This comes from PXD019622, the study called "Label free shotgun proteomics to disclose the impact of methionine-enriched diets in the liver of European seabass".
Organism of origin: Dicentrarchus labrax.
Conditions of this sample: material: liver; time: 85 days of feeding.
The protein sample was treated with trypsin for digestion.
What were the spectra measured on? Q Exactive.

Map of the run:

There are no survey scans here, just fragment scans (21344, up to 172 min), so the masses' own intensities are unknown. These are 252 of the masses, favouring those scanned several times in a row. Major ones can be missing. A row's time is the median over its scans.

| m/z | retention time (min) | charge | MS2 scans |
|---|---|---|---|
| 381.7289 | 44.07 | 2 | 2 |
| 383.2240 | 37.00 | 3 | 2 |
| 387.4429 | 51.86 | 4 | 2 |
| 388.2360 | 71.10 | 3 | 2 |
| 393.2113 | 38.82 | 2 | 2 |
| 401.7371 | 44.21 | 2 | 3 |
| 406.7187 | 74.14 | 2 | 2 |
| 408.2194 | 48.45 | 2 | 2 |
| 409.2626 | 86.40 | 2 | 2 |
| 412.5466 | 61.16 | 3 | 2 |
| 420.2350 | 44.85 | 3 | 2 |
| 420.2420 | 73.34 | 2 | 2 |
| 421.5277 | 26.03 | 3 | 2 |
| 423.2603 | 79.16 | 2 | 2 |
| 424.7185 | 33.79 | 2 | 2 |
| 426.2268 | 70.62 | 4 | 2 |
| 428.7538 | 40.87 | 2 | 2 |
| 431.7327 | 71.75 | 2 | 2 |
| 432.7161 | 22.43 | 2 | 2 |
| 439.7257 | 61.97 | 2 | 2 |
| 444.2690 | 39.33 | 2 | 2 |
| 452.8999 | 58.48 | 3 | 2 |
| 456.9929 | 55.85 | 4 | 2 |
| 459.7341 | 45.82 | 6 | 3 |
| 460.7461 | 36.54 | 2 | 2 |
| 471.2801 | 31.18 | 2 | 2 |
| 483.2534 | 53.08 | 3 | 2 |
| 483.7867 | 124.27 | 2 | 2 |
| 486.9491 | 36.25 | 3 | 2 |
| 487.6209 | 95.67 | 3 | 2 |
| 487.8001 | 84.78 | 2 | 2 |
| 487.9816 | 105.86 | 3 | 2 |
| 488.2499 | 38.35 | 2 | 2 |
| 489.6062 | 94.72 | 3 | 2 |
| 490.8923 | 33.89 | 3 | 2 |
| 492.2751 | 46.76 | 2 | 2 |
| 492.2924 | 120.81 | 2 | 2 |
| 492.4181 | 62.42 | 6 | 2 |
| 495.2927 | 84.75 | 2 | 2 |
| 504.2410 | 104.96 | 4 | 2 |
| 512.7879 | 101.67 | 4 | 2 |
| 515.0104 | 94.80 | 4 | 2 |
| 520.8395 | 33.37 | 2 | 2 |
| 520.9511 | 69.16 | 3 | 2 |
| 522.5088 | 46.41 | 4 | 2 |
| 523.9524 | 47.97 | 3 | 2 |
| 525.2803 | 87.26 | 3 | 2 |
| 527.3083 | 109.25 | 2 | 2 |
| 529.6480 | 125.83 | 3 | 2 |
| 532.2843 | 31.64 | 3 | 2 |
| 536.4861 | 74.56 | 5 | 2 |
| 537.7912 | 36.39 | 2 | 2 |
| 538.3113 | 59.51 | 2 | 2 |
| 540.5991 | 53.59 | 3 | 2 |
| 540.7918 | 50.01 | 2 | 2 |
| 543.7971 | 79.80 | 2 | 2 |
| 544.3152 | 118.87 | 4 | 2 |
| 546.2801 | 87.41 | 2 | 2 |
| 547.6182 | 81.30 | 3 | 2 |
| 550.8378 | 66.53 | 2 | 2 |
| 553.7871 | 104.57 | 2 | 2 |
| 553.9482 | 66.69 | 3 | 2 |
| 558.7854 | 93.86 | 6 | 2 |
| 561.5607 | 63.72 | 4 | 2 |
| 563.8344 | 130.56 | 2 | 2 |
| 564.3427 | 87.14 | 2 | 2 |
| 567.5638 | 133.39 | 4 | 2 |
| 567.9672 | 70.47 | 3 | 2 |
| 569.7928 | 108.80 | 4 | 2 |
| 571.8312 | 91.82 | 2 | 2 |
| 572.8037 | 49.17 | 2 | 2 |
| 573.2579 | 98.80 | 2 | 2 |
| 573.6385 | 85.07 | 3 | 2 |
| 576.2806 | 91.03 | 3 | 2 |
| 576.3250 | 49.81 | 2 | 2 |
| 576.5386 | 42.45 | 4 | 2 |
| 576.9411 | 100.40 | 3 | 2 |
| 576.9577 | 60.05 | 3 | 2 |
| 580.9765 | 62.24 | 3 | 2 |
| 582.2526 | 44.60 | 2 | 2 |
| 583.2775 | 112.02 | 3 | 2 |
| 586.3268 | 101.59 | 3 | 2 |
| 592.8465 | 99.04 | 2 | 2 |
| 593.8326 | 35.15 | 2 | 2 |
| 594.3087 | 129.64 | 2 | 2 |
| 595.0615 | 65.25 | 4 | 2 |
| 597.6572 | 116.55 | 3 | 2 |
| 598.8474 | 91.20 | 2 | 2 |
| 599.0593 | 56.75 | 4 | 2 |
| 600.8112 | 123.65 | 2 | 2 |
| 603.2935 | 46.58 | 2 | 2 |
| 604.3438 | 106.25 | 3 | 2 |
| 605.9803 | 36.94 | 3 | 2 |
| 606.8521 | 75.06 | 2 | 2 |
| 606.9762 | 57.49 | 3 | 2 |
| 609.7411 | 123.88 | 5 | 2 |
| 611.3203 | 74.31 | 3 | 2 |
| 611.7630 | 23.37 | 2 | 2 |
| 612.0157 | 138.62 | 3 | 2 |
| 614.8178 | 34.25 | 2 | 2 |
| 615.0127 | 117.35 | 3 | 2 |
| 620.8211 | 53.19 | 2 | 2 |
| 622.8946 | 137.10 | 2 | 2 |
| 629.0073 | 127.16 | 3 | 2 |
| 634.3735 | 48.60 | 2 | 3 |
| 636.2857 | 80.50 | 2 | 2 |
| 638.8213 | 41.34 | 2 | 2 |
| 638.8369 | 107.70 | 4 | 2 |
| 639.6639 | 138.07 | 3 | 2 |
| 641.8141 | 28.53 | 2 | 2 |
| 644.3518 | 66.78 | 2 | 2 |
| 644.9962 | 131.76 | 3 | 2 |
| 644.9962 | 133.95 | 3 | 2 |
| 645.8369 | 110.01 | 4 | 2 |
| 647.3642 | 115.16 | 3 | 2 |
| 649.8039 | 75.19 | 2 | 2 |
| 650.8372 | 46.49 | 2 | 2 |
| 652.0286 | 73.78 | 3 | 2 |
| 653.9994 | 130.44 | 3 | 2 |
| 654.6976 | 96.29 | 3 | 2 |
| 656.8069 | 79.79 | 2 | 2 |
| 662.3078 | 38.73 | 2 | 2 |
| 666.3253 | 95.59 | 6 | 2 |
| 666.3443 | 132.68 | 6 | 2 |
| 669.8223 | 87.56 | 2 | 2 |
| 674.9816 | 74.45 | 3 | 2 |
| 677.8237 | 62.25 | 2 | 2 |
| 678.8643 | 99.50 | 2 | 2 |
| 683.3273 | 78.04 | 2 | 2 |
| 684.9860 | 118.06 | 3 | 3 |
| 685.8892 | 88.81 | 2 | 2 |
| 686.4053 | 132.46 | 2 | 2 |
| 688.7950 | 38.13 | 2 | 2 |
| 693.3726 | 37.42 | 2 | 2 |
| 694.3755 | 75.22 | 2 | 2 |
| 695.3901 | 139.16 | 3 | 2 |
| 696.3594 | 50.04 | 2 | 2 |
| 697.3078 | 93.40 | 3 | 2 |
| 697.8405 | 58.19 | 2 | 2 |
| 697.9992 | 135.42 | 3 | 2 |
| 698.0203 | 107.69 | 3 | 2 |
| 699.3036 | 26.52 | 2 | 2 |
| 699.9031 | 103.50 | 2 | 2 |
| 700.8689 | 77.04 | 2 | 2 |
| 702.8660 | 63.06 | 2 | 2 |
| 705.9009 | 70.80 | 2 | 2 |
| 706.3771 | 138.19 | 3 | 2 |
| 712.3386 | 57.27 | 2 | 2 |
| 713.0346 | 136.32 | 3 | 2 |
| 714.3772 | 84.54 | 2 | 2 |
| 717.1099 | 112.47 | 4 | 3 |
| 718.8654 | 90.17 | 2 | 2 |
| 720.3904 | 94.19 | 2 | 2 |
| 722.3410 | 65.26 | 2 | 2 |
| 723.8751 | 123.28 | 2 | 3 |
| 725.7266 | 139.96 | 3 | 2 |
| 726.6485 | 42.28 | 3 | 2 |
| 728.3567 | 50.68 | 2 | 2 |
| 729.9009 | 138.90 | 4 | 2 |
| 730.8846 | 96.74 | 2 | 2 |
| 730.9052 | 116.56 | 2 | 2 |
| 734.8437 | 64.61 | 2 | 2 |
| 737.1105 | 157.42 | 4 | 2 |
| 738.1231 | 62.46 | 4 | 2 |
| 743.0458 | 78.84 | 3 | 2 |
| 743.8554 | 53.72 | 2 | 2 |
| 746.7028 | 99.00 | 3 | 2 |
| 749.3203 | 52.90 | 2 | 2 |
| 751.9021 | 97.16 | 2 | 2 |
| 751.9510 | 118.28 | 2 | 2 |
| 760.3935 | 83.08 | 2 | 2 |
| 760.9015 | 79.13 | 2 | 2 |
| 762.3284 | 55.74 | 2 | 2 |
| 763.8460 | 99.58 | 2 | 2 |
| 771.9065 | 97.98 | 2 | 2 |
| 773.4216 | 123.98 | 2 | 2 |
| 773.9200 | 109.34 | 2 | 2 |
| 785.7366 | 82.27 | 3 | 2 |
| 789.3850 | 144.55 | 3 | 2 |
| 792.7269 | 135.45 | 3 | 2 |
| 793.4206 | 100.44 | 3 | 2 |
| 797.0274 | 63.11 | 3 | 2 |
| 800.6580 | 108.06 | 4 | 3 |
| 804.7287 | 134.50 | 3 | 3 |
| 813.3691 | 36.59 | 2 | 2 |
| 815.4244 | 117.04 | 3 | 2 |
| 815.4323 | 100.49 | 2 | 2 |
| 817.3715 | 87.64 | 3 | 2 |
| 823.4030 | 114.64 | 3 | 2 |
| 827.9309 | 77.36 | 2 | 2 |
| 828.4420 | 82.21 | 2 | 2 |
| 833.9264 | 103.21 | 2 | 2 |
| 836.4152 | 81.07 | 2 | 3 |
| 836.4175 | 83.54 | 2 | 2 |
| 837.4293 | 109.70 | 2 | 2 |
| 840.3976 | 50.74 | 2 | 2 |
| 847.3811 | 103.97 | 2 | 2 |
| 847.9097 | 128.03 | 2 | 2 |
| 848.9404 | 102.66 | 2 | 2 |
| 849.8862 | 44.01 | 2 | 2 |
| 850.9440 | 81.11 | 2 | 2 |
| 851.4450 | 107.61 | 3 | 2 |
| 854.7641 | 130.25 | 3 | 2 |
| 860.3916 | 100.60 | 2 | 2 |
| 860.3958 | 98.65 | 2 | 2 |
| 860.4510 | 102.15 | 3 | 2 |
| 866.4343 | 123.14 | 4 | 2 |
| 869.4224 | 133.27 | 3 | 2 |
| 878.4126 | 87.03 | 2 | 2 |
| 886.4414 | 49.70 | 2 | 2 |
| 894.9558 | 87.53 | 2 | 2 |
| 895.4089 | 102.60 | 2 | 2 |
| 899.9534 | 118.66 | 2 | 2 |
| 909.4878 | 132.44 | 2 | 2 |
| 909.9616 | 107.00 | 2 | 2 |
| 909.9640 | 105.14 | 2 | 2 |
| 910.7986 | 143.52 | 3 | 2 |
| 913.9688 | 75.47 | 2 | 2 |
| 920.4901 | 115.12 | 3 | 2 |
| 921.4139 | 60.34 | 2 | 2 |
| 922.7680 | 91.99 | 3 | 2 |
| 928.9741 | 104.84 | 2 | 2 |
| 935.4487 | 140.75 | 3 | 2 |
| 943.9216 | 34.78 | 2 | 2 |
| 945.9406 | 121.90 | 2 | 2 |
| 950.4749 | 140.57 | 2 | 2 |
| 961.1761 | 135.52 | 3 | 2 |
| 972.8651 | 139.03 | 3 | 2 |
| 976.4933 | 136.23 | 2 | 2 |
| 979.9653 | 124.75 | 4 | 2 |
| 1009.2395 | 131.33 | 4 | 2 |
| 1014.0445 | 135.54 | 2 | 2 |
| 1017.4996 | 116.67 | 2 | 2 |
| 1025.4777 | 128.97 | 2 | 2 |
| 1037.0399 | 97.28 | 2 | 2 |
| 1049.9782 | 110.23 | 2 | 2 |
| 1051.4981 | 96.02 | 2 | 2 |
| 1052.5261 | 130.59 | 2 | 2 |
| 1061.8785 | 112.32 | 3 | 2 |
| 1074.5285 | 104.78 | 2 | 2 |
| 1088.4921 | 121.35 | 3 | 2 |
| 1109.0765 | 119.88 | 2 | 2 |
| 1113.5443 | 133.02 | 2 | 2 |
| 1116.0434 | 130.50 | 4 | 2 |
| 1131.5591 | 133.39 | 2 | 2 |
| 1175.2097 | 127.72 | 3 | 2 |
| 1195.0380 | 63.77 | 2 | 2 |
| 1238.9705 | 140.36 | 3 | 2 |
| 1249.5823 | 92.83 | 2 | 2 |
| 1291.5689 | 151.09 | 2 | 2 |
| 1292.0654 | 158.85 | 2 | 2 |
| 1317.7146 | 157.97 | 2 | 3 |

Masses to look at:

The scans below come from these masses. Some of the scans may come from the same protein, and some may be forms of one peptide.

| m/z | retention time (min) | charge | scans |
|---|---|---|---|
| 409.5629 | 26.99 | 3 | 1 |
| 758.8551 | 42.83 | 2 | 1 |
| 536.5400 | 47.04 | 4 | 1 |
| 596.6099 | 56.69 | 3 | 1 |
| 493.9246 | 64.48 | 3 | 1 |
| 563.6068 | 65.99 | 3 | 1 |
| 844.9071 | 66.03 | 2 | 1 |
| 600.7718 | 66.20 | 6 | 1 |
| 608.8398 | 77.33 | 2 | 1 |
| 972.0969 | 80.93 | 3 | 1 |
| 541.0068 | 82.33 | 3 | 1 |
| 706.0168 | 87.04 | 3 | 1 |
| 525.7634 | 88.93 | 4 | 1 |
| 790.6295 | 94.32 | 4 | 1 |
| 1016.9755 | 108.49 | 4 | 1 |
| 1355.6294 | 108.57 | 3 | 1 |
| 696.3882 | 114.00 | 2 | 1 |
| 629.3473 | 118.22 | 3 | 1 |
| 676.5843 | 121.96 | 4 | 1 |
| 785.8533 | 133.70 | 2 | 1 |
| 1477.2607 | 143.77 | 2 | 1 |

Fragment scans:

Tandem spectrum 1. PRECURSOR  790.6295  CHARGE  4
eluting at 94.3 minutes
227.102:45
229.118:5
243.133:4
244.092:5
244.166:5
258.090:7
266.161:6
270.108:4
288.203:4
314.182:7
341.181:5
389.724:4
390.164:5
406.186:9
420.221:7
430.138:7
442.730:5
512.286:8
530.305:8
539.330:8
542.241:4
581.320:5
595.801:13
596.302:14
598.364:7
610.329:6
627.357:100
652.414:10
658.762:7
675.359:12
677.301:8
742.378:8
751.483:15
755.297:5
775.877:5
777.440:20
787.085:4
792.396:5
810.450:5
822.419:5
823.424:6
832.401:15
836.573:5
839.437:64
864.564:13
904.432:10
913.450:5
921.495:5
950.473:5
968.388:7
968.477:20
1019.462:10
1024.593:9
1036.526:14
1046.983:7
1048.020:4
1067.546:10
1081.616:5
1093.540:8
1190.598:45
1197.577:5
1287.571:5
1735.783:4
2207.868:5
Proposed peptide: HKPFAPVPC(+57.02)GNLTEN(+0.98)WNEVEPDPNQLR
Assignment confidence: 45%
Lower-ranked matches: HKPFAPVPC(+57.02)GN(+0.98)LTENWNEVEPDPNQLR, probability 40%
From: Homogentisate 1,2-dioxygenase (HGD, E6ZIJ5)
Explained peaks (top candidate): 227.10 int. EP, 229.12 int. EV, 244.09 int. NE, 258.09 int. PC(+57.02), 266.16 b2, 288.20 y2, 314.18 y5^2, 420.22 y7^2, 512.29 int. PFAPV, 530.31 y4, 542.24 int. PC(+57.02)GNL, 581.32 b5, 610.33 y5-17, 627.36 y5, 742.38 y6, 777.44 b7, 832.40 b15^2, 839.44 y7, 950.47 y8-18, 968.48 y8, 1046.98 b18^2, 1067.55 y9

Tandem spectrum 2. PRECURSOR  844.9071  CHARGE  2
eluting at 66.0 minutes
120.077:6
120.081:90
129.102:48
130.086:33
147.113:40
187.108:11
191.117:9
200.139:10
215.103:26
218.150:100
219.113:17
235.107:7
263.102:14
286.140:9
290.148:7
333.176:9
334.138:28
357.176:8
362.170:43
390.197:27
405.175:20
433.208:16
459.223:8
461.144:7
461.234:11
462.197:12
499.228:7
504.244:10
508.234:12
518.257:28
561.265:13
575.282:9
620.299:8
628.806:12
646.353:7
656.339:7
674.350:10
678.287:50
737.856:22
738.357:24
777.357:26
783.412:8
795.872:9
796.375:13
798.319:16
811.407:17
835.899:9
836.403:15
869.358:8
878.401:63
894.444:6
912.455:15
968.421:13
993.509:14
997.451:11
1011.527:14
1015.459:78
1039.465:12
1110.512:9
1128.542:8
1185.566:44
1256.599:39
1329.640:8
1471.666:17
Proposed peptide: VDFAAGLHTVC(+57.02)GAGDAK
Assignment confidence: 99%
From: Homogentisate 1,2-dioxygenase (HGD, E6ZIJ5)
Explained peaks: 120.08 imm. F, 129.10 y1-18, 130.09 y1-17, 147.11 y1, 187.11 a2, 191.12 int. FA-28, 200.14 y2-18, 215.10 b2, 218.15 y2, 219.11 int. FA, 235.11 int. DF-28, 263.10 int. DF, 290.15 int. FAA, 333.18 y3, 334.14 int. DFA, 362.17 b3, 390.20 y4, 405.18 int. DFAA, 433.21 b4, 461.23 y5, 499.23 y10-18^2, 504.24 b5, 508.23 y10^2, 518.26 y6, 561.27 b6, 628.81 y13^2, 646.35 a7, 656.34 b7-18, 674.35 b7, 678.29 y7, 737.86 y15^2, 738.36 y15^2 isotope, 777.36 y8, 783.41 a8, 811.41 b8, 835.90 p-18^2, 836.40 p-18^2 isotope, 878.40 y9, 894.44 b9-18, 912.46 b9, 993.51 b10-18, 997.45 y10-18, 1011.53 b10, 1015.46 y10, 1128.54 y11, 1185.57 y12, 1256.60 y13, 1471.67 b15

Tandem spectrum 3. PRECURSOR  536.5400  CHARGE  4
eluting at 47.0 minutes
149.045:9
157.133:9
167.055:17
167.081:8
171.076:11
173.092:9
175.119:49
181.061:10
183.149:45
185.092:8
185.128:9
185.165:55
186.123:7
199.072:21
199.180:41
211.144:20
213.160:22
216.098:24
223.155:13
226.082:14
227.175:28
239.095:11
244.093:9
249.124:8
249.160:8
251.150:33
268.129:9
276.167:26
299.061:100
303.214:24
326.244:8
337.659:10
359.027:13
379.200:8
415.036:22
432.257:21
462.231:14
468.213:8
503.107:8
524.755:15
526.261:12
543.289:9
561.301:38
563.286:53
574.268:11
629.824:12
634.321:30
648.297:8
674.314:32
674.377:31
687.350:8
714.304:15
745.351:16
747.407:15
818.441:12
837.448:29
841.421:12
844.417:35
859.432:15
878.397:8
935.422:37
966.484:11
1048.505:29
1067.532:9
Proposed peptide: IVLHLKEDQTEYIEEKR
Assignment confidence: 99%
From: Heat shock protein 90, alpha (cytosolic), class B member 1 (A0A8C4IHT6)
Explained peaks: 175.12 y1, 185.17 a2, 213.16 b2, 303.21 y2, 326.24 b3, 432.26 y3, 543.29 y4-18, 561.30 y4, 674.38 y5, 837.45 y6, 966.48 y7, 1067.53 y8

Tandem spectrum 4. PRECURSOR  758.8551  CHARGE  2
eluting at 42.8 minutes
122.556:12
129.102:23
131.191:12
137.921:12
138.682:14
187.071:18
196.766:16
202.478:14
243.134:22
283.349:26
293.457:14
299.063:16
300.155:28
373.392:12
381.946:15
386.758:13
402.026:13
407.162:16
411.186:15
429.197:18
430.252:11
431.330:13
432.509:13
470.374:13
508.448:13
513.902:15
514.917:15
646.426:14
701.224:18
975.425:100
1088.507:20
Proposed peptide: EGLELPEDDDEKK
Assignment confidence: 90%
From: a variant or close relative of Heat shock protein 90, alpha (cytosolic), class B member 1 (A0A8C4IHT6)
Explained peaks: 129.10 y1-18, 187.07 b2, 300.16 b3, 411.19 b4-18, 429.20 b4, 701.22 int. PEDDDE, 975.43 y8, 1088.51 y9

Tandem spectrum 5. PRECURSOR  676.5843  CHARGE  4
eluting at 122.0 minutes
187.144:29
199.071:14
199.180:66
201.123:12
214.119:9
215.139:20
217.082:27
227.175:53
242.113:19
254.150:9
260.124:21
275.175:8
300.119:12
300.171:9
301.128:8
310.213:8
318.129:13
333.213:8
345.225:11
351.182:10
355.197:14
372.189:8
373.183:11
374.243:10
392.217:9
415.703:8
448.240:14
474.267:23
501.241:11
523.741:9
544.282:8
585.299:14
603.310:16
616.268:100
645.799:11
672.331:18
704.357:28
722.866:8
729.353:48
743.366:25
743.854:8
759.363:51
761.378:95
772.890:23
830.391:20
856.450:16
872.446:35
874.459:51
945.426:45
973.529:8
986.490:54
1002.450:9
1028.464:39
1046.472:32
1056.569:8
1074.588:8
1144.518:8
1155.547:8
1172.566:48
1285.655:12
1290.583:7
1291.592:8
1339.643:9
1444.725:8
Proposed peptide: TRDQDLTDTITGTLWNLSSHDSVK
Assignment confidence: 99%
From: Catenin (cadherin-associated protein), delta 1 (A0A8C4H626)
Explained peaks: 187.14 int. LT-28, 199.07 int. TD-18, 201.12 int. LS, 215.14 int. LT, 217.08 int. TD, 242.11 int. TGT-18, 260.12 int. TGT, 300.12 int. TDT-18, 300.17 int. LW, 301.13 int. WN, 318.13 int. TDT, 333.21 y3, 373.18 b3, 415.70 b7^2, 448.24 y4, 501.24 b4, 523.74 b9^2, 585.30 y5, 616.27 b5, 672.33 y6, 729.35 b6, 759.36 y7, 772.89 y14^2, 872.45 y8, 945.43 b8, 986.49 y9, 1028.46 b9-18, 1046.47 b9, 1155.55 y10-17, 1172.57 y10, 1285.66 y11

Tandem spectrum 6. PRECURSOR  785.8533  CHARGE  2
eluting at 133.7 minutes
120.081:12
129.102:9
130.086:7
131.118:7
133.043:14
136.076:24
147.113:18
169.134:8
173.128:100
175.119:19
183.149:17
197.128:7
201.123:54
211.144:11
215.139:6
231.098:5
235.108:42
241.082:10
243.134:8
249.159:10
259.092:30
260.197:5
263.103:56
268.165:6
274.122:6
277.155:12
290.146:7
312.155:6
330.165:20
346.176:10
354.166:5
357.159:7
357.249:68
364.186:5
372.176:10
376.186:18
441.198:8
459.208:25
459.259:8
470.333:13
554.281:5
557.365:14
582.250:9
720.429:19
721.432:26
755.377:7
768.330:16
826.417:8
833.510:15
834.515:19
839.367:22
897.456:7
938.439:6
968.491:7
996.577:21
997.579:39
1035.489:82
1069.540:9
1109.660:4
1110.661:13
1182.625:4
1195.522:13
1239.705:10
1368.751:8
Proposed peptide: DFLC(+57.02)PVAWYEDR
Assignment confidence: 99%
From: Homogentisate 1,2-dioxygenase (HGD, E6ZIJ5)
Explained peaks: 120.08 imm. F, 133.04 imm. C(cam), 136.08 imm. Y, 175.12 y1, 235.11 a2, 263.10 b2, 268.17 int. PVA, 290.15 y2, 357.16 int. C(+57.02)PV, 376.19 b3, 582.25 y4, 768.33 y5, 839.37 y6, 938.44 y7, 1035.49 y8, 1195.52 y9
Looks chimeric with: MGGSSGALYSLFLTAAAGHVTEGR, 3+, precursor 785.06. Ions: 755.38 y7, 826.42 y8, 897.46 y9, 968.49 y10, 1069.54 y11, 1182.63 y12

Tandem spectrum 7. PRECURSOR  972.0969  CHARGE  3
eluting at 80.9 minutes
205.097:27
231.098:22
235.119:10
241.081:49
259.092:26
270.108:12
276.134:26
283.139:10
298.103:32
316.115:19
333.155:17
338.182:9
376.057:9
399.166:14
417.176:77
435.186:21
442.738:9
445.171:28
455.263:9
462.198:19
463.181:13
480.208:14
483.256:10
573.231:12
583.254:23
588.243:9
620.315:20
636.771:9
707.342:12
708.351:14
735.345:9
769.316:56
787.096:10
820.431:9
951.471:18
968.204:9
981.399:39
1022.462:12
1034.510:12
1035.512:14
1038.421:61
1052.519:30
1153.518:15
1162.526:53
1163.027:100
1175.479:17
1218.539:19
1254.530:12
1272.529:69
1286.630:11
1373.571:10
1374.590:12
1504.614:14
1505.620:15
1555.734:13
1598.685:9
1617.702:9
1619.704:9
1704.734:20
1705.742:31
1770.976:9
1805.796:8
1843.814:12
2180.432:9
Proposed peptide: EEGFQPGGASLHSIMTPHGPDGEC(+57.02)FEK
Assignment confidence: 99%
From: Homogentisate 1,2-dioxygenase (HGD, E6ZIJ5)
Explained peaks: 205.10 int. GF, 231.10 a2, 235.12 int. PH, 241.08 b2-18, 259.09 b2, 270.11 int. GPD, 276.13 int. FQ, 283.14 int. QPG, 298.10 b3-18, 316.12 b3, 333.16 int. GFQ, 338.18 int. SLH, 435.19 a4, 445.17 b4-18, 462.20 int. EGFQ, 463.18 b4, 483.26 int. PGGASL, 573.23 b5-18, 583.25 y4, 588.24 y10^2, 636.77 y11^2, 769.32 y6, 981.40 y8, 1038.42 y9, 1153.52 y22-18^2, 1162.53 y22^2, 1163.03 y22^2 isotope, 1175.48 y10, 1254.53 y11-18, 1272.53 y11, 1373.57 y12, 1504.61 y13, 1505.62 y13 isotope, 1617.70 y14, 1704.73 y15, 1705.74 y15 isotope

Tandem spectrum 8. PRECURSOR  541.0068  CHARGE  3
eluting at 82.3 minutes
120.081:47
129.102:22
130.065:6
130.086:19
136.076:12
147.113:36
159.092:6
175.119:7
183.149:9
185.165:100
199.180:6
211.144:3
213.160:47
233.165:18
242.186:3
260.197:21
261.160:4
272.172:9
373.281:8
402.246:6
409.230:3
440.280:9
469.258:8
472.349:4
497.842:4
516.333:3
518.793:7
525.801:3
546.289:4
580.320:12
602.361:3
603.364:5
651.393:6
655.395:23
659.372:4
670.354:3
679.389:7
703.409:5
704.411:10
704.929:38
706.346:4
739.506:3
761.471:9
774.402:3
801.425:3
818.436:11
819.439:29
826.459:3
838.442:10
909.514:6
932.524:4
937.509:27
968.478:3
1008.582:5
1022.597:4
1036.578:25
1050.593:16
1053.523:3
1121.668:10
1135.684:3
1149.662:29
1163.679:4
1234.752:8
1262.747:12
Proposed peptide: VLVGEEVRPAVVLIK
Assignment confidence: 99%
From: allantoinase (zgc:103559, A0A8P4GI96)
Explained peaks: 129.10 y1-18, 130.09 y1-17, 147.11 y1, 185.17 a2, 213.16 b2, 242.19 y2-18, 260.20 y2, 373.28 y3, 472.35 y4, 497.84 y9^2, 525.80 b10^2, 655.40 y12^2, 704.93 y13^2, 739.51 y7, 761.47 y14^2, 1022.60 a10, 1050.59 b10, 1121.67 a11, 1149.66 b11, 1234.75 y11-18
Looks chimeric with: FLDTSIGIGR, 2+, precursor 539.80. Ions: 175.12 y1, 261.16 b2, 402.25 y4, 602.36 y6, 703.41 y7, 818.44 y8

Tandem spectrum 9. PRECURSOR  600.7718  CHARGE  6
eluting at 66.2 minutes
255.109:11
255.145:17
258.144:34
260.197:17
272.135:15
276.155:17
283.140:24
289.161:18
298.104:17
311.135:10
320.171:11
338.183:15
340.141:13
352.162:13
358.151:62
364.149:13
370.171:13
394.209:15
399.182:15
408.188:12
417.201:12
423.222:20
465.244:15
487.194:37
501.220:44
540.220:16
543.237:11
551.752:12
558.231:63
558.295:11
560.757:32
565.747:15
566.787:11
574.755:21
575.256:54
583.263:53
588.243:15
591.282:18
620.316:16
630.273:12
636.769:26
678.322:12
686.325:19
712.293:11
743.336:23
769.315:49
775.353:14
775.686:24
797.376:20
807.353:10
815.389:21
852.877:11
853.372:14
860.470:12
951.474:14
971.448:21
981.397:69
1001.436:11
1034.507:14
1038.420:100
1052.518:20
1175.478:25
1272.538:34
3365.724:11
Compared with scan 7, this peptide measures about 685.32 Da heavier. Shared peaks include scan 7's y6, y8, y9, y10, y10^2, y11 and y11^2. Shifted by that mass: scan 7's b3 to 1001.44 (b9 here).
Proposed peptide: GHYEAKEEGFQPGGASLHSIMTPHGPDGEC(+57.02)FEK
Assignment confidence: 99%
From: Homogentisate 1,2-dioxygenase (HGD, E6ZIJ5)
Explained peaks: 258.14 y2-18, 276.16 y2, 283.14 int. QPG, 320.17 int. SLH-18, 338.18 int. SLH, 340.14 b3-18, 358.15 b3, 364.15 int. YEA, 370.17 int. PGGAS, 399.18 b7-18^2, 408.19 b7^2, 423.22 y3, 487.19 b4, 501.22 b9^2, 540.22 b5-18, 558.23 b5, 565.75 b10-18^2, 574.76 b10^2, 588.24 y10^2, 630.27 b11-17^2, 636.77 y11^2, 686.33 b6, 712.29 y5, 769.32 y6, 775.35 y22^3, 775.69 y22^3 isotope, 852.88 y15^2, 853.37 y15^2 isotope, 981.40 y8, 1001.44 b9, 1038.42 y9, 1175.48 y10, 1272.54 y11

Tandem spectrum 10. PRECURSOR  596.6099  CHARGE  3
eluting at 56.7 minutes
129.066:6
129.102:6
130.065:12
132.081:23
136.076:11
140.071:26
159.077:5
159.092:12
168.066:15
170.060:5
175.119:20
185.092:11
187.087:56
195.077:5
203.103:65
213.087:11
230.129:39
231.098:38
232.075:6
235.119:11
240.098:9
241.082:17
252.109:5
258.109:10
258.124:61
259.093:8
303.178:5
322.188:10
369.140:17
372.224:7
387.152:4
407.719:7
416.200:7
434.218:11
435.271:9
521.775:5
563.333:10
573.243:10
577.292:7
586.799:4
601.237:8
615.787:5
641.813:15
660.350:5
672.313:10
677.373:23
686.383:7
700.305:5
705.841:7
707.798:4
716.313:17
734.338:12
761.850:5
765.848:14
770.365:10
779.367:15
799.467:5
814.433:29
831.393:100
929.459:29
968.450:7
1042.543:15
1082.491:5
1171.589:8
Proposed peptide: TEEEQELDHNQLFR
Assignment confidence: 99%
From: UMP-CMP kinase 2, mitochondrial (cmpk2, A0A8C4NXA0)
Explained peaks: 175.12 y1, 203.10 a2, 213.09 b2-18, 231.10 b2, 322.19 y2, 369.14 int. EEQ-18, 387.15 int. EEQ, 407.72 y6^2, 435.27 y3, 521.78 y8^2, 563.33 y4, 577.29 y9-18^2, 641.81 y10-17^2, 660.35 y5-17, 677.37 y5, 705.84 y11-18^2, 770.37 y12-18^2, 779.37 y12^2, 814.43 y6, 929.46 y7, 1042.54 y8, 1171.59 y9

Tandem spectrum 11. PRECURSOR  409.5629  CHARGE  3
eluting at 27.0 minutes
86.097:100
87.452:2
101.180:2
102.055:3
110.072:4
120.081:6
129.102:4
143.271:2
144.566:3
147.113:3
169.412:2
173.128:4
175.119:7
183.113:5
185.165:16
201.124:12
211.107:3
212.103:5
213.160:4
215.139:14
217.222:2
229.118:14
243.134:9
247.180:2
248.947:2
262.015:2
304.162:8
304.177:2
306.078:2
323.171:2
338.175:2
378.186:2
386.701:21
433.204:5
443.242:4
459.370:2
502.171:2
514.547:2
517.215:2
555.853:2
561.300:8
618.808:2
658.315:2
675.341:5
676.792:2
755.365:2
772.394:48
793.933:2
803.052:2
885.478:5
Proposed peptide: IEVIPNKEER
Assignment confidence: 99%
From: a variant or close relative of Heat shock protein 90, alpha (cytosolic), class B member 1 (A0A8C4IHT6)
Explained peaks: 86.10 imm. L/I, 102.06 imm. E, 175.12 y1, 185.17 int. VI-28, 201.12 int. EV-28, 211.11 int. EV-18, 212.10 int. PN, 213.16 int. VI, 215.14 a2, 229.12 int. EV, 243.13 b2, 304.16 y2, 338.18 y5^2, 378.19 y6-17^2, 386.70 y6^2, 433.20 y3, 443.24 y7^2, 561.30 y4, 658.32 y5-17, 675.34 y5, 755.37 y6-17, 772.39 y6, 885.48 y7

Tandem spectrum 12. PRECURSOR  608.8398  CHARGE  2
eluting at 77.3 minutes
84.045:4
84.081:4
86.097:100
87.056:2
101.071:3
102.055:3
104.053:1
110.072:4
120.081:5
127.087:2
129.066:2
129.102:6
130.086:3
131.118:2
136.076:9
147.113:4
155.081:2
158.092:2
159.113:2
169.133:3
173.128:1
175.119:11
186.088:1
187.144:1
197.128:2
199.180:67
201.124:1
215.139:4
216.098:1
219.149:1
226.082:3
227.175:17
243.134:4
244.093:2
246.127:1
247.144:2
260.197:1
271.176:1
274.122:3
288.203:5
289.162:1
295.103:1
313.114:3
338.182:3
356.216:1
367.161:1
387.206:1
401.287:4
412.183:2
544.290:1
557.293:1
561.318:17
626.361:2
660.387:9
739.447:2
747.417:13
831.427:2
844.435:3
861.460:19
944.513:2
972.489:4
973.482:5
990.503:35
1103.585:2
Proposed peptide: LIENSVC(+57.02)LLR
Assignment confidence: 99%
From: Catenin (cadherin-associated protein), delta 1 (A0A8C4H626)
Explained peaks: 84.05 imm. E-18, 86.10 imm. L/I, 87.06 imm. N, 102.06 imm. E, 158.09 y1-17, 175.12 y1, 199.18 a2, 215.14 int. IE-28, 216.10 int. EN-28, 226.08 int. EN-18, 227.18 b2, 243.13 int. IE, 244.09 int. EN, 246.13 int. C(+57.02)L-28, 271.18 y2-17, 274.12 int. C(+57.02)L, 288.20 y2, 356.22 b3, 387.21 int. C(+57.02)LL, 401.29 y3, 544.29 y4-17, 557.29 b5, 561.32 y4, 660.39 y5, 747.42 y6, 844.44 y7-17, 861.46 y7, 972.49 y8-18, 973.48 y8-17, 990.50 y8, 1103.59 y9

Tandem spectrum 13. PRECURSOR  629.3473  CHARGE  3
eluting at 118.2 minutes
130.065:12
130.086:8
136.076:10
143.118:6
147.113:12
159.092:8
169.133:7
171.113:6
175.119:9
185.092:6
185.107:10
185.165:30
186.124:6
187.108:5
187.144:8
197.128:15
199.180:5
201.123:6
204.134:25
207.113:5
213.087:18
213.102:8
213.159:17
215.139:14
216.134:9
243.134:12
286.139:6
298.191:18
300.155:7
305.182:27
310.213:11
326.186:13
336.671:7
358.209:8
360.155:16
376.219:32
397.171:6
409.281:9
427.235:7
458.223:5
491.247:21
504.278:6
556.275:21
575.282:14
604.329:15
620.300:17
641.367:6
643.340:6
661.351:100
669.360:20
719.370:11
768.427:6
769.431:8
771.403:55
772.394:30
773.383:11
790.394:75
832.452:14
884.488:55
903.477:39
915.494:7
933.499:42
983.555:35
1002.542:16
Proposed peptide: SKPDFPVIVIEGLDATGK
Assignment confidence: 99%
From: UMP-CMP kinase 2, mitochondrial (cmpk2, A0A8C4NXA0)
Explained peaks: 130.09 y1-17, 143.12 int. GL-28, 147.11 y1, 169.13 int. PV-28, 171.11 int. GL, 185.09 int. PD-28, 185.17 int. VI-28, 186.12 y2-18, 187.11 y2-17, 197.13 int. PV, 204.13 y2, 213.09 int. PD, 213.16 int. VI, 215.14 int. IE-28, 216.13 b2, 243.13 int. IE, 286.14 int. GLD, 300.16 int. IEG, 305.18 y3, 310.21 int. PVI, 336.67 b6^2, 358.21 y4-18, 360.16 int. PDF, 376.22 y4, 409.28 int. PVIV, 491.25 y5, 556.28 int. PDFPV, 575.28 b5, 604.33 y6, 643.34 y7-18, 661.35 y7, 669.36 int. PDFPVI, 771.40 b7, 790.39 y8, 884.49 b8, 903.48 y9, 983.56 b9, 1002.54 y10

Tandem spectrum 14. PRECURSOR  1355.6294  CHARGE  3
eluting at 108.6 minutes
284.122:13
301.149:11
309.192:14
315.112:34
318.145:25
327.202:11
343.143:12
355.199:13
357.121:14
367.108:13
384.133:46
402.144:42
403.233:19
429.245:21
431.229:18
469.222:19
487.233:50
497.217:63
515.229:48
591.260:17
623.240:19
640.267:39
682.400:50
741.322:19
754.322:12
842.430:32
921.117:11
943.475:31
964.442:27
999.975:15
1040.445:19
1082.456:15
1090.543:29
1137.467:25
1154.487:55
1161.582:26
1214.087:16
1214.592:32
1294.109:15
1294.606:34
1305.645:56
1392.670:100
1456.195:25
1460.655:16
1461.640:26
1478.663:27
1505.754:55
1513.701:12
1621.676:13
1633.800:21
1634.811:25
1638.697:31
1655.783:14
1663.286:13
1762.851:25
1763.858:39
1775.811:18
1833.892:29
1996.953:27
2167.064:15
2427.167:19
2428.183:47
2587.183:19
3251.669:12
Proposed peptide: C(+57.02)PGSLPEGQNNPQVC(+57.02)PYGLYAEQLSGSAFTC(+57.02)PRPANK
Assignment confidence: 99%
From: Homogentisate 1,2-dioxygenase (HGD, E6ZIJ5)
Explained peaks: 284.12 int. PEG, 315.11 b3, 318.15 int. PYG, 355.20 int. PGSL, 384.13 b4-18, 402.14 b4, 429.25 y4, 431.23 int. PYGL, 487.23 a5, 497.22 b5-18, 515.23 b5, 640.27 int. PEGQNN, 682.40 y6, 741.32 b7, 842.43 y7, 943.48 y8, 1040.45 b10, 1090.54 y9, 1137.47 b11-17, 1154.49 b11, 1161.58 y10, 1214.09 y22^2, 1214.59 y22^2 isotope, 1294.11 y23^2, 1294.61 y23^2 isotope, 1305.65 y12, 1392.67 y13, 1456.20 y26^2, 1460.66 b14-18, 1461.64 b14-17, 1478.66 b14, 1505.75 y14, 1621.68 b15-17, 1633.80 y15, 1634.81 y15 isotope, 1638.70 b15, 1762.85 y16, 1763.86 y16 isotope, 1775.81 y32^2, 1833.89 y17, 1996.95 y18, 2167.06 y20, 2427.17 y22, 2428.18 y22 isotope, 2587.18 y23

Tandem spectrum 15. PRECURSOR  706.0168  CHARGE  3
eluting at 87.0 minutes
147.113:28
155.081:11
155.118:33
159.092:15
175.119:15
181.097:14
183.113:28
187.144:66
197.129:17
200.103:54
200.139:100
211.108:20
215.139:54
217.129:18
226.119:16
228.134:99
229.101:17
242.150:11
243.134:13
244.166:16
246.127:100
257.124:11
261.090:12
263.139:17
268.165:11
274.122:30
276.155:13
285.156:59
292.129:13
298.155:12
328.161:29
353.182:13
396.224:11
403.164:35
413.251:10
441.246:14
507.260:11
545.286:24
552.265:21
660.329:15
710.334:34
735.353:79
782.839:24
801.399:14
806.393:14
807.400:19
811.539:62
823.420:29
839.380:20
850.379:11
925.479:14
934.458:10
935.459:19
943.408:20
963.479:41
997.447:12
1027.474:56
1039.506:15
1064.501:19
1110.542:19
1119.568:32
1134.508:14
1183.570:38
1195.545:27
Proposed peptide: C(+57.02)LELFTELAEDKDNYKK
Assignment confidence: 90%
From: a variant or close relative of Heat shock protein 90, alpha (cytosolic), class B member 1 (A0A8C4IHT6)
Explained peaks: 147.11 y1, 246.13 a2, 274.12 b2, 403.16 b3, 1039.51 y8, 1110.54 y9
Looks chimeric with: AGAQIIGVNC(+57.02)HFDPMTC(+57.02)VK, 3+, precursor 706.67. Ions: 200.10 b3, 328.16 b4, 441.25 b5, 507.26 y4, 735.35 y6, 850.38 y7, 997.45 y8, 1134.51 y9

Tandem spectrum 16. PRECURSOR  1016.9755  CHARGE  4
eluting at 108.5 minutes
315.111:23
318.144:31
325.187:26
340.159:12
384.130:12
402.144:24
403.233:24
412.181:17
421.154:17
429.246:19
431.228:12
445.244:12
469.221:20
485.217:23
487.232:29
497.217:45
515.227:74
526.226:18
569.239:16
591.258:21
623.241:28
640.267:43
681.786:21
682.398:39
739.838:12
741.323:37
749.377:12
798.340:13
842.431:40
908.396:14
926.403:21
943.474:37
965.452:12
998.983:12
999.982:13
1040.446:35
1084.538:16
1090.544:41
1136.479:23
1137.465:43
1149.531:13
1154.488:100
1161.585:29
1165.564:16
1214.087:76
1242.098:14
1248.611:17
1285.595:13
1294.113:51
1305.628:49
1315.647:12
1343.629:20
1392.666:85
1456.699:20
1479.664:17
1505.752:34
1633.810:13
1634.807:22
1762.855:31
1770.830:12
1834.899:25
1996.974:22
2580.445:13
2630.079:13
Same neutral mass as scan 14, at another charge and at about the same time. Recurring here: that scan's y12, y13, y14, y15, y16, y18, y22^2 and y23^2.
Proposed peptide: C(+57.02)PGSLPEGQNNPQVC(+57.02)PYGLYAEQLSGSAFTC(+57.02)PRPANK
Assignment confidence: 95%
Lower-ranked matches: PC(+57.02)GSLPEGQNNPQVC(+57.02)PYGLYAEQLSGSAFTC(+57.02)PRPANK, probability 5%
From: Homogentisate 1,2-dioxygenase (HGD, E6ZIJ5)
Explained peaks (top candidate): 315.11 b3, 318.14 int. PYG, 325.19 int. PQV, 340.16 int. NPQ, 384.13 b4-18, 402.14 b4, 412.18 int. PEGQ, 421.15 int. C(+57.02)PY, 429.25 y4, 431.23 int. PYGL, 485.22 int. PQVC(+57.02), 487.23 a5, 497.22 b5-18, 515.23 b5, 526.23 int. PEGQN, 640.27 int. PEGQNN, 682.40 y6, 741.32 b7, 798.34 b8, 842.43 y7, 908.40 b9-18, 926.40 b9, 943.47 y8, 998.98 y18^2, 1040.45 b10, 1090.54 y9, 1136.48 b11-18, 1137.47 b11-17, 1154.49 b11, 1161.59 y10, 1165.56 y21^2, 1214.09 y22^2, 1248.61 y11, 1285.60 y23-17^2, 1294.11 y23^2, 1305.63 y12, 1343.63 y24^2, 1392.67 y13, 1505.75 y14, 1633.81 y15, 1634.81 y15 isotope, 1762.86 y16, 1996.97 y18

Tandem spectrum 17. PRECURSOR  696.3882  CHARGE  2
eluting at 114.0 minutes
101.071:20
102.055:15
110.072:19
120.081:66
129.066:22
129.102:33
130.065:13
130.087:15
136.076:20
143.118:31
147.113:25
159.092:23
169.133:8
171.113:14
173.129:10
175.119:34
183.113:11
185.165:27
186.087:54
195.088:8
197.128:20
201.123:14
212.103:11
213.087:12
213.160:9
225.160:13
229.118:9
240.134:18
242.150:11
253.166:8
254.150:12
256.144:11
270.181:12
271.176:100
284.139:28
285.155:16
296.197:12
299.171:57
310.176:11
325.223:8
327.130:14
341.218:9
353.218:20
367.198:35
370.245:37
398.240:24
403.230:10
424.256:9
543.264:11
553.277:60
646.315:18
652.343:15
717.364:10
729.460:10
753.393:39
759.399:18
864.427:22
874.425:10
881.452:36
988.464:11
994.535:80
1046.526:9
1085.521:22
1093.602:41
Proposed peptide: GAGLVLQTVWGYK
Assignment confidence: 99%
From: Catenin (cadherin-associated protein), delta 1 (A0A8C4H626)
Explained peaks: 101.07 a2, 129.07 b2, 129.10 y1-18, 130.09 y1-17, 136.08 imm. Y, 143.12 int. GL-28, 147.11 y1, 159.09 imm. W, 171.11 int. GL, 173.13 int. TV-28, 183.11 int. TV-18, 185.17 int. LV-28, 186.09 b3, 201.12 int. TV, 213.16 int. LV, 242.15 int. LQ, 270.18 int. GLV, 271.18 a4, 299.17 b4, 310.18 y2, 341.22 int. VLQ, 367.20 y3, 370.25 a5, 398.24 b5, 553.28 y4, 652.34 y5, 753.39 y6, 864.43 y7-17, 881.45 y7, 994.54 y8, 1093.60 y9
Looks chimeric with: EKDTVPWFPNDIQDLDR, 3+, precursor 696.67. Ions: 175.12 y1, 403.23 y3, 646.32 y5, 759.40 y6, 874.43 y7, 988.46 y8, 1085.52 y9

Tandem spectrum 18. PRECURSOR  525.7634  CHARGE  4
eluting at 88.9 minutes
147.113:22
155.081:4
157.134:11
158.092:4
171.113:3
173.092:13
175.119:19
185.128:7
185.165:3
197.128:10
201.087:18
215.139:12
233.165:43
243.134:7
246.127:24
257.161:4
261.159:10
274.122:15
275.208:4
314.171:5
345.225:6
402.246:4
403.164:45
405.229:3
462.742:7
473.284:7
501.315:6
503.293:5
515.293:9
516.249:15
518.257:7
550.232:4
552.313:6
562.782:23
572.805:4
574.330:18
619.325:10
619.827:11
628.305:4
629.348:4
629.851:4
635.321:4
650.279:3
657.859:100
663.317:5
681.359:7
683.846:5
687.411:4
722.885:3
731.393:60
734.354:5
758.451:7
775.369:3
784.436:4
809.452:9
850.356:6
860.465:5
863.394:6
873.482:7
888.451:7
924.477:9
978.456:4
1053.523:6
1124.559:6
Proposed peptide: C(+57.02)LELFAELAEDKENYKK
Assignment confidence: 99%
From: Heat shock protein 90, alpha (cytosolic), class B member 1 (A0A8C4IHT6)
Explained peaks: 147.11 y1, 246.13 a2, 274.12 b2, 275.21 y2, 314.17 int. AEL, 403.16 b3, 405.23 y6^2, 462.74 y7^2, 516.25 b4, 518.26 y8-18^2, 552.31 y4, 562.78 y9^2, 619.33 y10^2, 619.83 y10^2 isotope, 635.32 a5, 663.32 b5, 681.36 y5, 683.85 y11^2, 734.35 b6, 809.45 y6, 863.39 b7, 924.48 y7, 1053.52 y8, 1124.56 y9
Looks chimeric with: IFGIDRDAITQAVR, 3+, precursor 525.63. Ions: 175.12 y1, 261.16 b2, 345.23 y3, 473.28 y4, 574.33 y5, 687.41 y6, 758.45 y7, 873.48 y8, 888.45 b8

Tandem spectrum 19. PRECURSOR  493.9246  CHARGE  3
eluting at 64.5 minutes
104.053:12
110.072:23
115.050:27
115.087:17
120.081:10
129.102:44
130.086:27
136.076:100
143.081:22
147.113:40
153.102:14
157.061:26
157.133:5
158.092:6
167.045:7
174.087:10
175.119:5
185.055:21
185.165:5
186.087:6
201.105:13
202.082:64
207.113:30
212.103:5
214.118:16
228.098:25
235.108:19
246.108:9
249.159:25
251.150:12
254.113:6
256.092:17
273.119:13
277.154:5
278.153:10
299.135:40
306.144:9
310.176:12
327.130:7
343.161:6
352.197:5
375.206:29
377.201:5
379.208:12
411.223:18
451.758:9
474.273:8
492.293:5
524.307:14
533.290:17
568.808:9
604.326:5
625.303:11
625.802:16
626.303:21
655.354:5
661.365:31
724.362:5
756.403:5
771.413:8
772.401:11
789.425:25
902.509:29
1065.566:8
Proposed peptide: SNAAAYLQHLTYK
Assignment confidence: 99%
From: Catenin (cadherin-associated protein), delta 1 (A0A8C4H626)
Explained peaks: 110.07 imm. H, 115.09 int. AA-28, 129.10 y1-18, 130.09 y1-17, 136.08 imm. Y, 143.08 int. AA, 147.11 y1, 158.09 int. NA-28, 174.09 a2, 185.06 b2-17, 186.09 int. NA, 202.08 b2, 207.11 int. AY-28, 214.12 int. AAA, 235.11 int. AY, 249.16 int. YL-28, 251.15 int. HL, 256.09 b3-17, 273.12 b3, 277.15 int. YL, 306.14 int. AAY, 310.18 y2, 327.13 b4-17, 352.20 int. HLT, 379.21 int. LQH, 411.22 y3, 451.76 y7^2, 492.29 int. LQHL, 524.31 y4, 533.29 y8^2, 568.81 y9^2, 604.33 y10^2, 661.37 y5, 771.41 y6-18, 772.40 y6-17, 789.43 y6, 902.51 y7, 1065.57 y8

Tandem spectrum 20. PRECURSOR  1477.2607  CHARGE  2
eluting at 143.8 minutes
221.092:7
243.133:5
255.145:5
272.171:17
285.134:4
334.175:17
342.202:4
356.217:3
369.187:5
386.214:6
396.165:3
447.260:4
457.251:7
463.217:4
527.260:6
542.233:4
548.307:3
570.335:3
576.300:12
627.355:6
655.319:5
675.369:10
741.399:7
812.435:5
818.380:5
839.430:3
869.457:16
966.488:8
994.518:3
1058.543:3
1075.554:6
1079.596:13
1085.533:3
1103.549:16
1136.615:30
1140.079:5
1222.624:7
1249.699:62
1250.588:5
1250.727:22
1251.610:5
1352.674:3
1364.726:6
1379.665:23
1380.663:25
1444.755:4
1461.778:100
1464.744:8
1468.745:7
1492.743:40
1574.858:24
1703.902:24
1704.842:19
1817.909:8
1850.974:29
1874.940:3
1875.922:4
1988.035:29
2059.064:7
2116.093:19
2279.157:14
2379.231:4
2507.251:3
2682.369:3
Proposed peptide: GYILEVYGAHFELPDLGPIGANGLANPR
Assignment confidence: 99%
From: Homogentisate 1,2-dioxygenase (HGD, E6ZIJ5)
Explained peaks: 221.09 b2, 243.13 int. LE, 255.15 y2-17, 272.17 y2, 285.13 int. HF, 334.18 b3, 342.20 int. LEV, 356.22 int. ILE, 369.19 y3-17, 386.21 y3, 447.26 b4, 457.25 y4, 527.26 int. HFEL, 548.31 a5, 570.34 y5, 576.30 b5, 627.36 y6, 675.37 b6, 741.40 y7, 812.44 y8, 869.46 y9, 966.49 b9, 994.52 y19^2, 1058.54 y21^2, 1075.55 a10, 1079.60 y11, 1085.53 b10-18, 1103.55 b10, 1136.62 y12, 1140.08 y22^2, 1249.70 y13, 1364.73 y14, 1379.67 b12, 1380.66 b12 isotope, 1444.76 y15-17, 1461.78 y15, 1464.74 a13, 1468.75 p-17^2, 1492.74 b13, 1574.86 y16, 1703.90 y17, 1817.91 b16, 1850.97 y18, 1874.94 b17, 1988.04 y19, 2059.06 y20, 2116.09 y21, 2279.16 y22, 2507.25 y24, 2682.37 b26

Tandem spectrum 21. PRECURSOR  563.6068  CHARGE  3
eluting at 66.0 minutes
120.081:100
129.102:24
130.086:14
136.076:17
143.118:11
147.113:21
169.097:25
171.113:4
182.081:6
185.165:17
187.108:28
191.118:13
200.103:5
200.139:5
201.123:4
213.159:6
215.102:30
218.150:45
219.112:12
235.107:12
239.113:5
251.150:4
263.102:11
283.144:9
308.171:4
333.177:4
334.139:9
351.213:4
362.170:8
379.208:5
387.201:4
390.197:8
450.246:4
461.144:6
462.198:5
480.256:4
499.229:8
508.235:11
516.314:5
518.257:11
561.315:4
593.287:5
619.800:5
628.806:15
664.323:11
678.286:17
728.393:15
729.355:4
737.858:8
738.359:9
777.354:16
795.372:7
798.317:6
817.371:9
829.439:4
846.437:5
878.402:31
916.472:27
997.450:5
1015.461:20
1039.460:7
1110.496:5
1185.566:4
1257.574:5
Same neutral mass as scan 2, in a different charge state and at about the same time. Shared peaks include scan 2's y7, y8, y9, y10, y10^2, y12, y13^2 and y15^2.
Proposed peptide: VDFAAGLHTVC(+57.02)GAGDAK
Assignment confidence: 99%
From: Homogentisate 1,2-dioxygenase (HGD, E6ZIJ5)
Explained peaks: 120.08 imm. F, 129.10 y1-18, 130.09 y1-17, 143.12 int. GL-28, 147.11 y1, 171.11 int. GL, 187.11 a2, 191.12 int. FA-28, 200.10 int. AAG, 200.14 y2-18, 201.12 y2-17, 215.10 b2, 218.15 y2, 219.11 int. FA, 235.11 int. DF-28, 239.11 int. HT, 251.15 int. LH, 263.10 int. DF, 308.17 int. GLH, 333.18 y3, 334.14 int. DFA, 362.17 b3, 379.21 int. AGLH, 390.20 y4, 499.23 y10-18^2, 508.24 y10^2, 518.26 y6, 593.29 y12^2, 619.80 y13-18^2, 628.81 y13^2, 664.32 y14^2, 678.29 y7, 737.86 y15^2, 738.36 y15^2 isotope, 777.35 y8, 795.37 y16^2, 878.40 y9, 997.45 y10-18, 1015.46 y10, 1185.57 y12

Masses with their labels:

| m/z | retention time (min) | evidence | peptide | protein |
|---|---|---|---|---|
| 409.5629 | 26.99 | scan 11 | IEVIPNKEER | a variant or close relative of Heat shock protein 90, alpha (cytosolic), class B member 1 (A0A8C4IHT6) |
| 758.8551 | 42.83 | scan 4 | EGLELPEDDDEKK | a variant or close relative of Heat shock protein 90, alpha (cytosolic), class B member 1 (A0A8C4IHT6) |
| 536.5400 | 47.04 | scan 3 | IVLHLKEDQTEYIEEKR | Heat shock protein 90, alpha (cytosolic), class B member 1 (A0A8C4IHT6) |
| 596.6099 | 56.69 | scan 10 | TEEEQELDHNQLFR | cmpk2 |
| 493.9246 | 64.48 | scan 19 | SNAAAYLQHLTYK | Catenin (cadherin-associated protein), delta 1 (A0A8C4H626) |
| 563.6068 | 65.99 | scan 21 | VDFAAGLHTVC(+57.02)GAGDAK | HGD |
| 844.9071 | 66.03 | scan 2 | VDFAAGLHTVC(+57.02)GAGDAK | HGD |
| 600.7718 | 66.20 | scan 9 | GHYEAKEEGFQPGGASLHSIMTPHGPDGEC(+57.02)FEK | HGD |
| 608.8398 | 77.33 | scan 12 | LIENSVC(+57.02)LLR | Catenin (cadherin-associated protein), delta 1 (A0A8C4H626) |
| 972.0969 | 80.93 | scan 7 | EEGFQPGGASLHSIMTPHGPDGEC(+57.02)FEK | HGD |
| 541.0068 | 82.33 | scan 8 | VLVGEEVRPAVVLIK | allantoinase (A0A8P4GI96) |
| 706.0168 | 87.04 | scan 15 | C(+57.02)LELFTELAEDKDNYKK | a variant or close relative of Heat shock protein 90, alpha (cytosolic), class B member 1 (A0A8C4IHT6) |
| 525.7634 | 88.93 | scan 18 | C(+57.02)LELFAELAEDKENYKK | Heat shock protein 90, alpha (cytosolic), class B member 1 (A0A8C4IHT6) |
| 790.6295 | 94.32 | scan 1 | HKPFAPVPC(+57.02)GNLTEN(+0.98)WNEVEPDPNQLR (site uncertain) | HGD |
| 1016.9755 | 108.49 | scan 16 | C(+57.02)PGSLPEGQNNPQVC(+57.02)PYGLYAEQLSGSAFTC(+57.02)PRPANK | HGD |
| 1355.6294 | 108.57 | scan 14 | C(+57.02)PGSLPEGQNNPQVC(+57.02)PYGLYAEQLSGSAFTC(+57.02)PRPANK | HGD |
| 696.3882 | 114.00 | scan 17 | GAGLVLQTVWGYK | Catenin (cadherin-associated protein), delta 1 (A0A8C4H626) |
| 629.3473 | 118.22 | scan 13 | SKPDFPVIVIEGLDATGK | cmpk2 |
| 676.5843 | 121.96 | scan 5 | TRDQDLTDTITGTLWNLSSHDSVK | Catenin (cadherin-associated protein), delta 1 (A0A8C4H626) |
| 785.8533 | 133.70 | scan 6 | DFLC(+57.02)PVAWYEDR | HGD |
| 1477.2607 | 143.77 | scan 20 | GYILEVYGAHFELPDLGPIGANGLANPR | HGD |

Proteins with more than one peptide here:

- Scans 1, 2, 6, 7, 9, 14, 16, 20 and 21: 7 peptides of Homogentisate 1,2-dioxygenase (HGD, E6ZIJ5). These scans cover residues 21-57, 70-96, 110-126, 198-237 and 348-380 of its 443 residues.
- Scans 3, 4, 11, 15 and 18: 5 peptides of Heat shock protein 90, alpha (cytosolic), class B member 1 (A0A8C4IHT6) or of its close relatives.
- Scans 5, 12, 17 and 19: 4 peptides of Catenin (cadherin-associated protein), delta 1 (A0A8C4H626). These scans cover residues 374-386, 453-476, 571-580 and 818-830 of its 934 residues.
- Scans 10 and 13: 2 peptides of UMP-CMP kinase 2, mitochondrial (cmpk2, A0A8C4NXA0). These scans cover residues 219-236 and 365-378 of its 419 residues.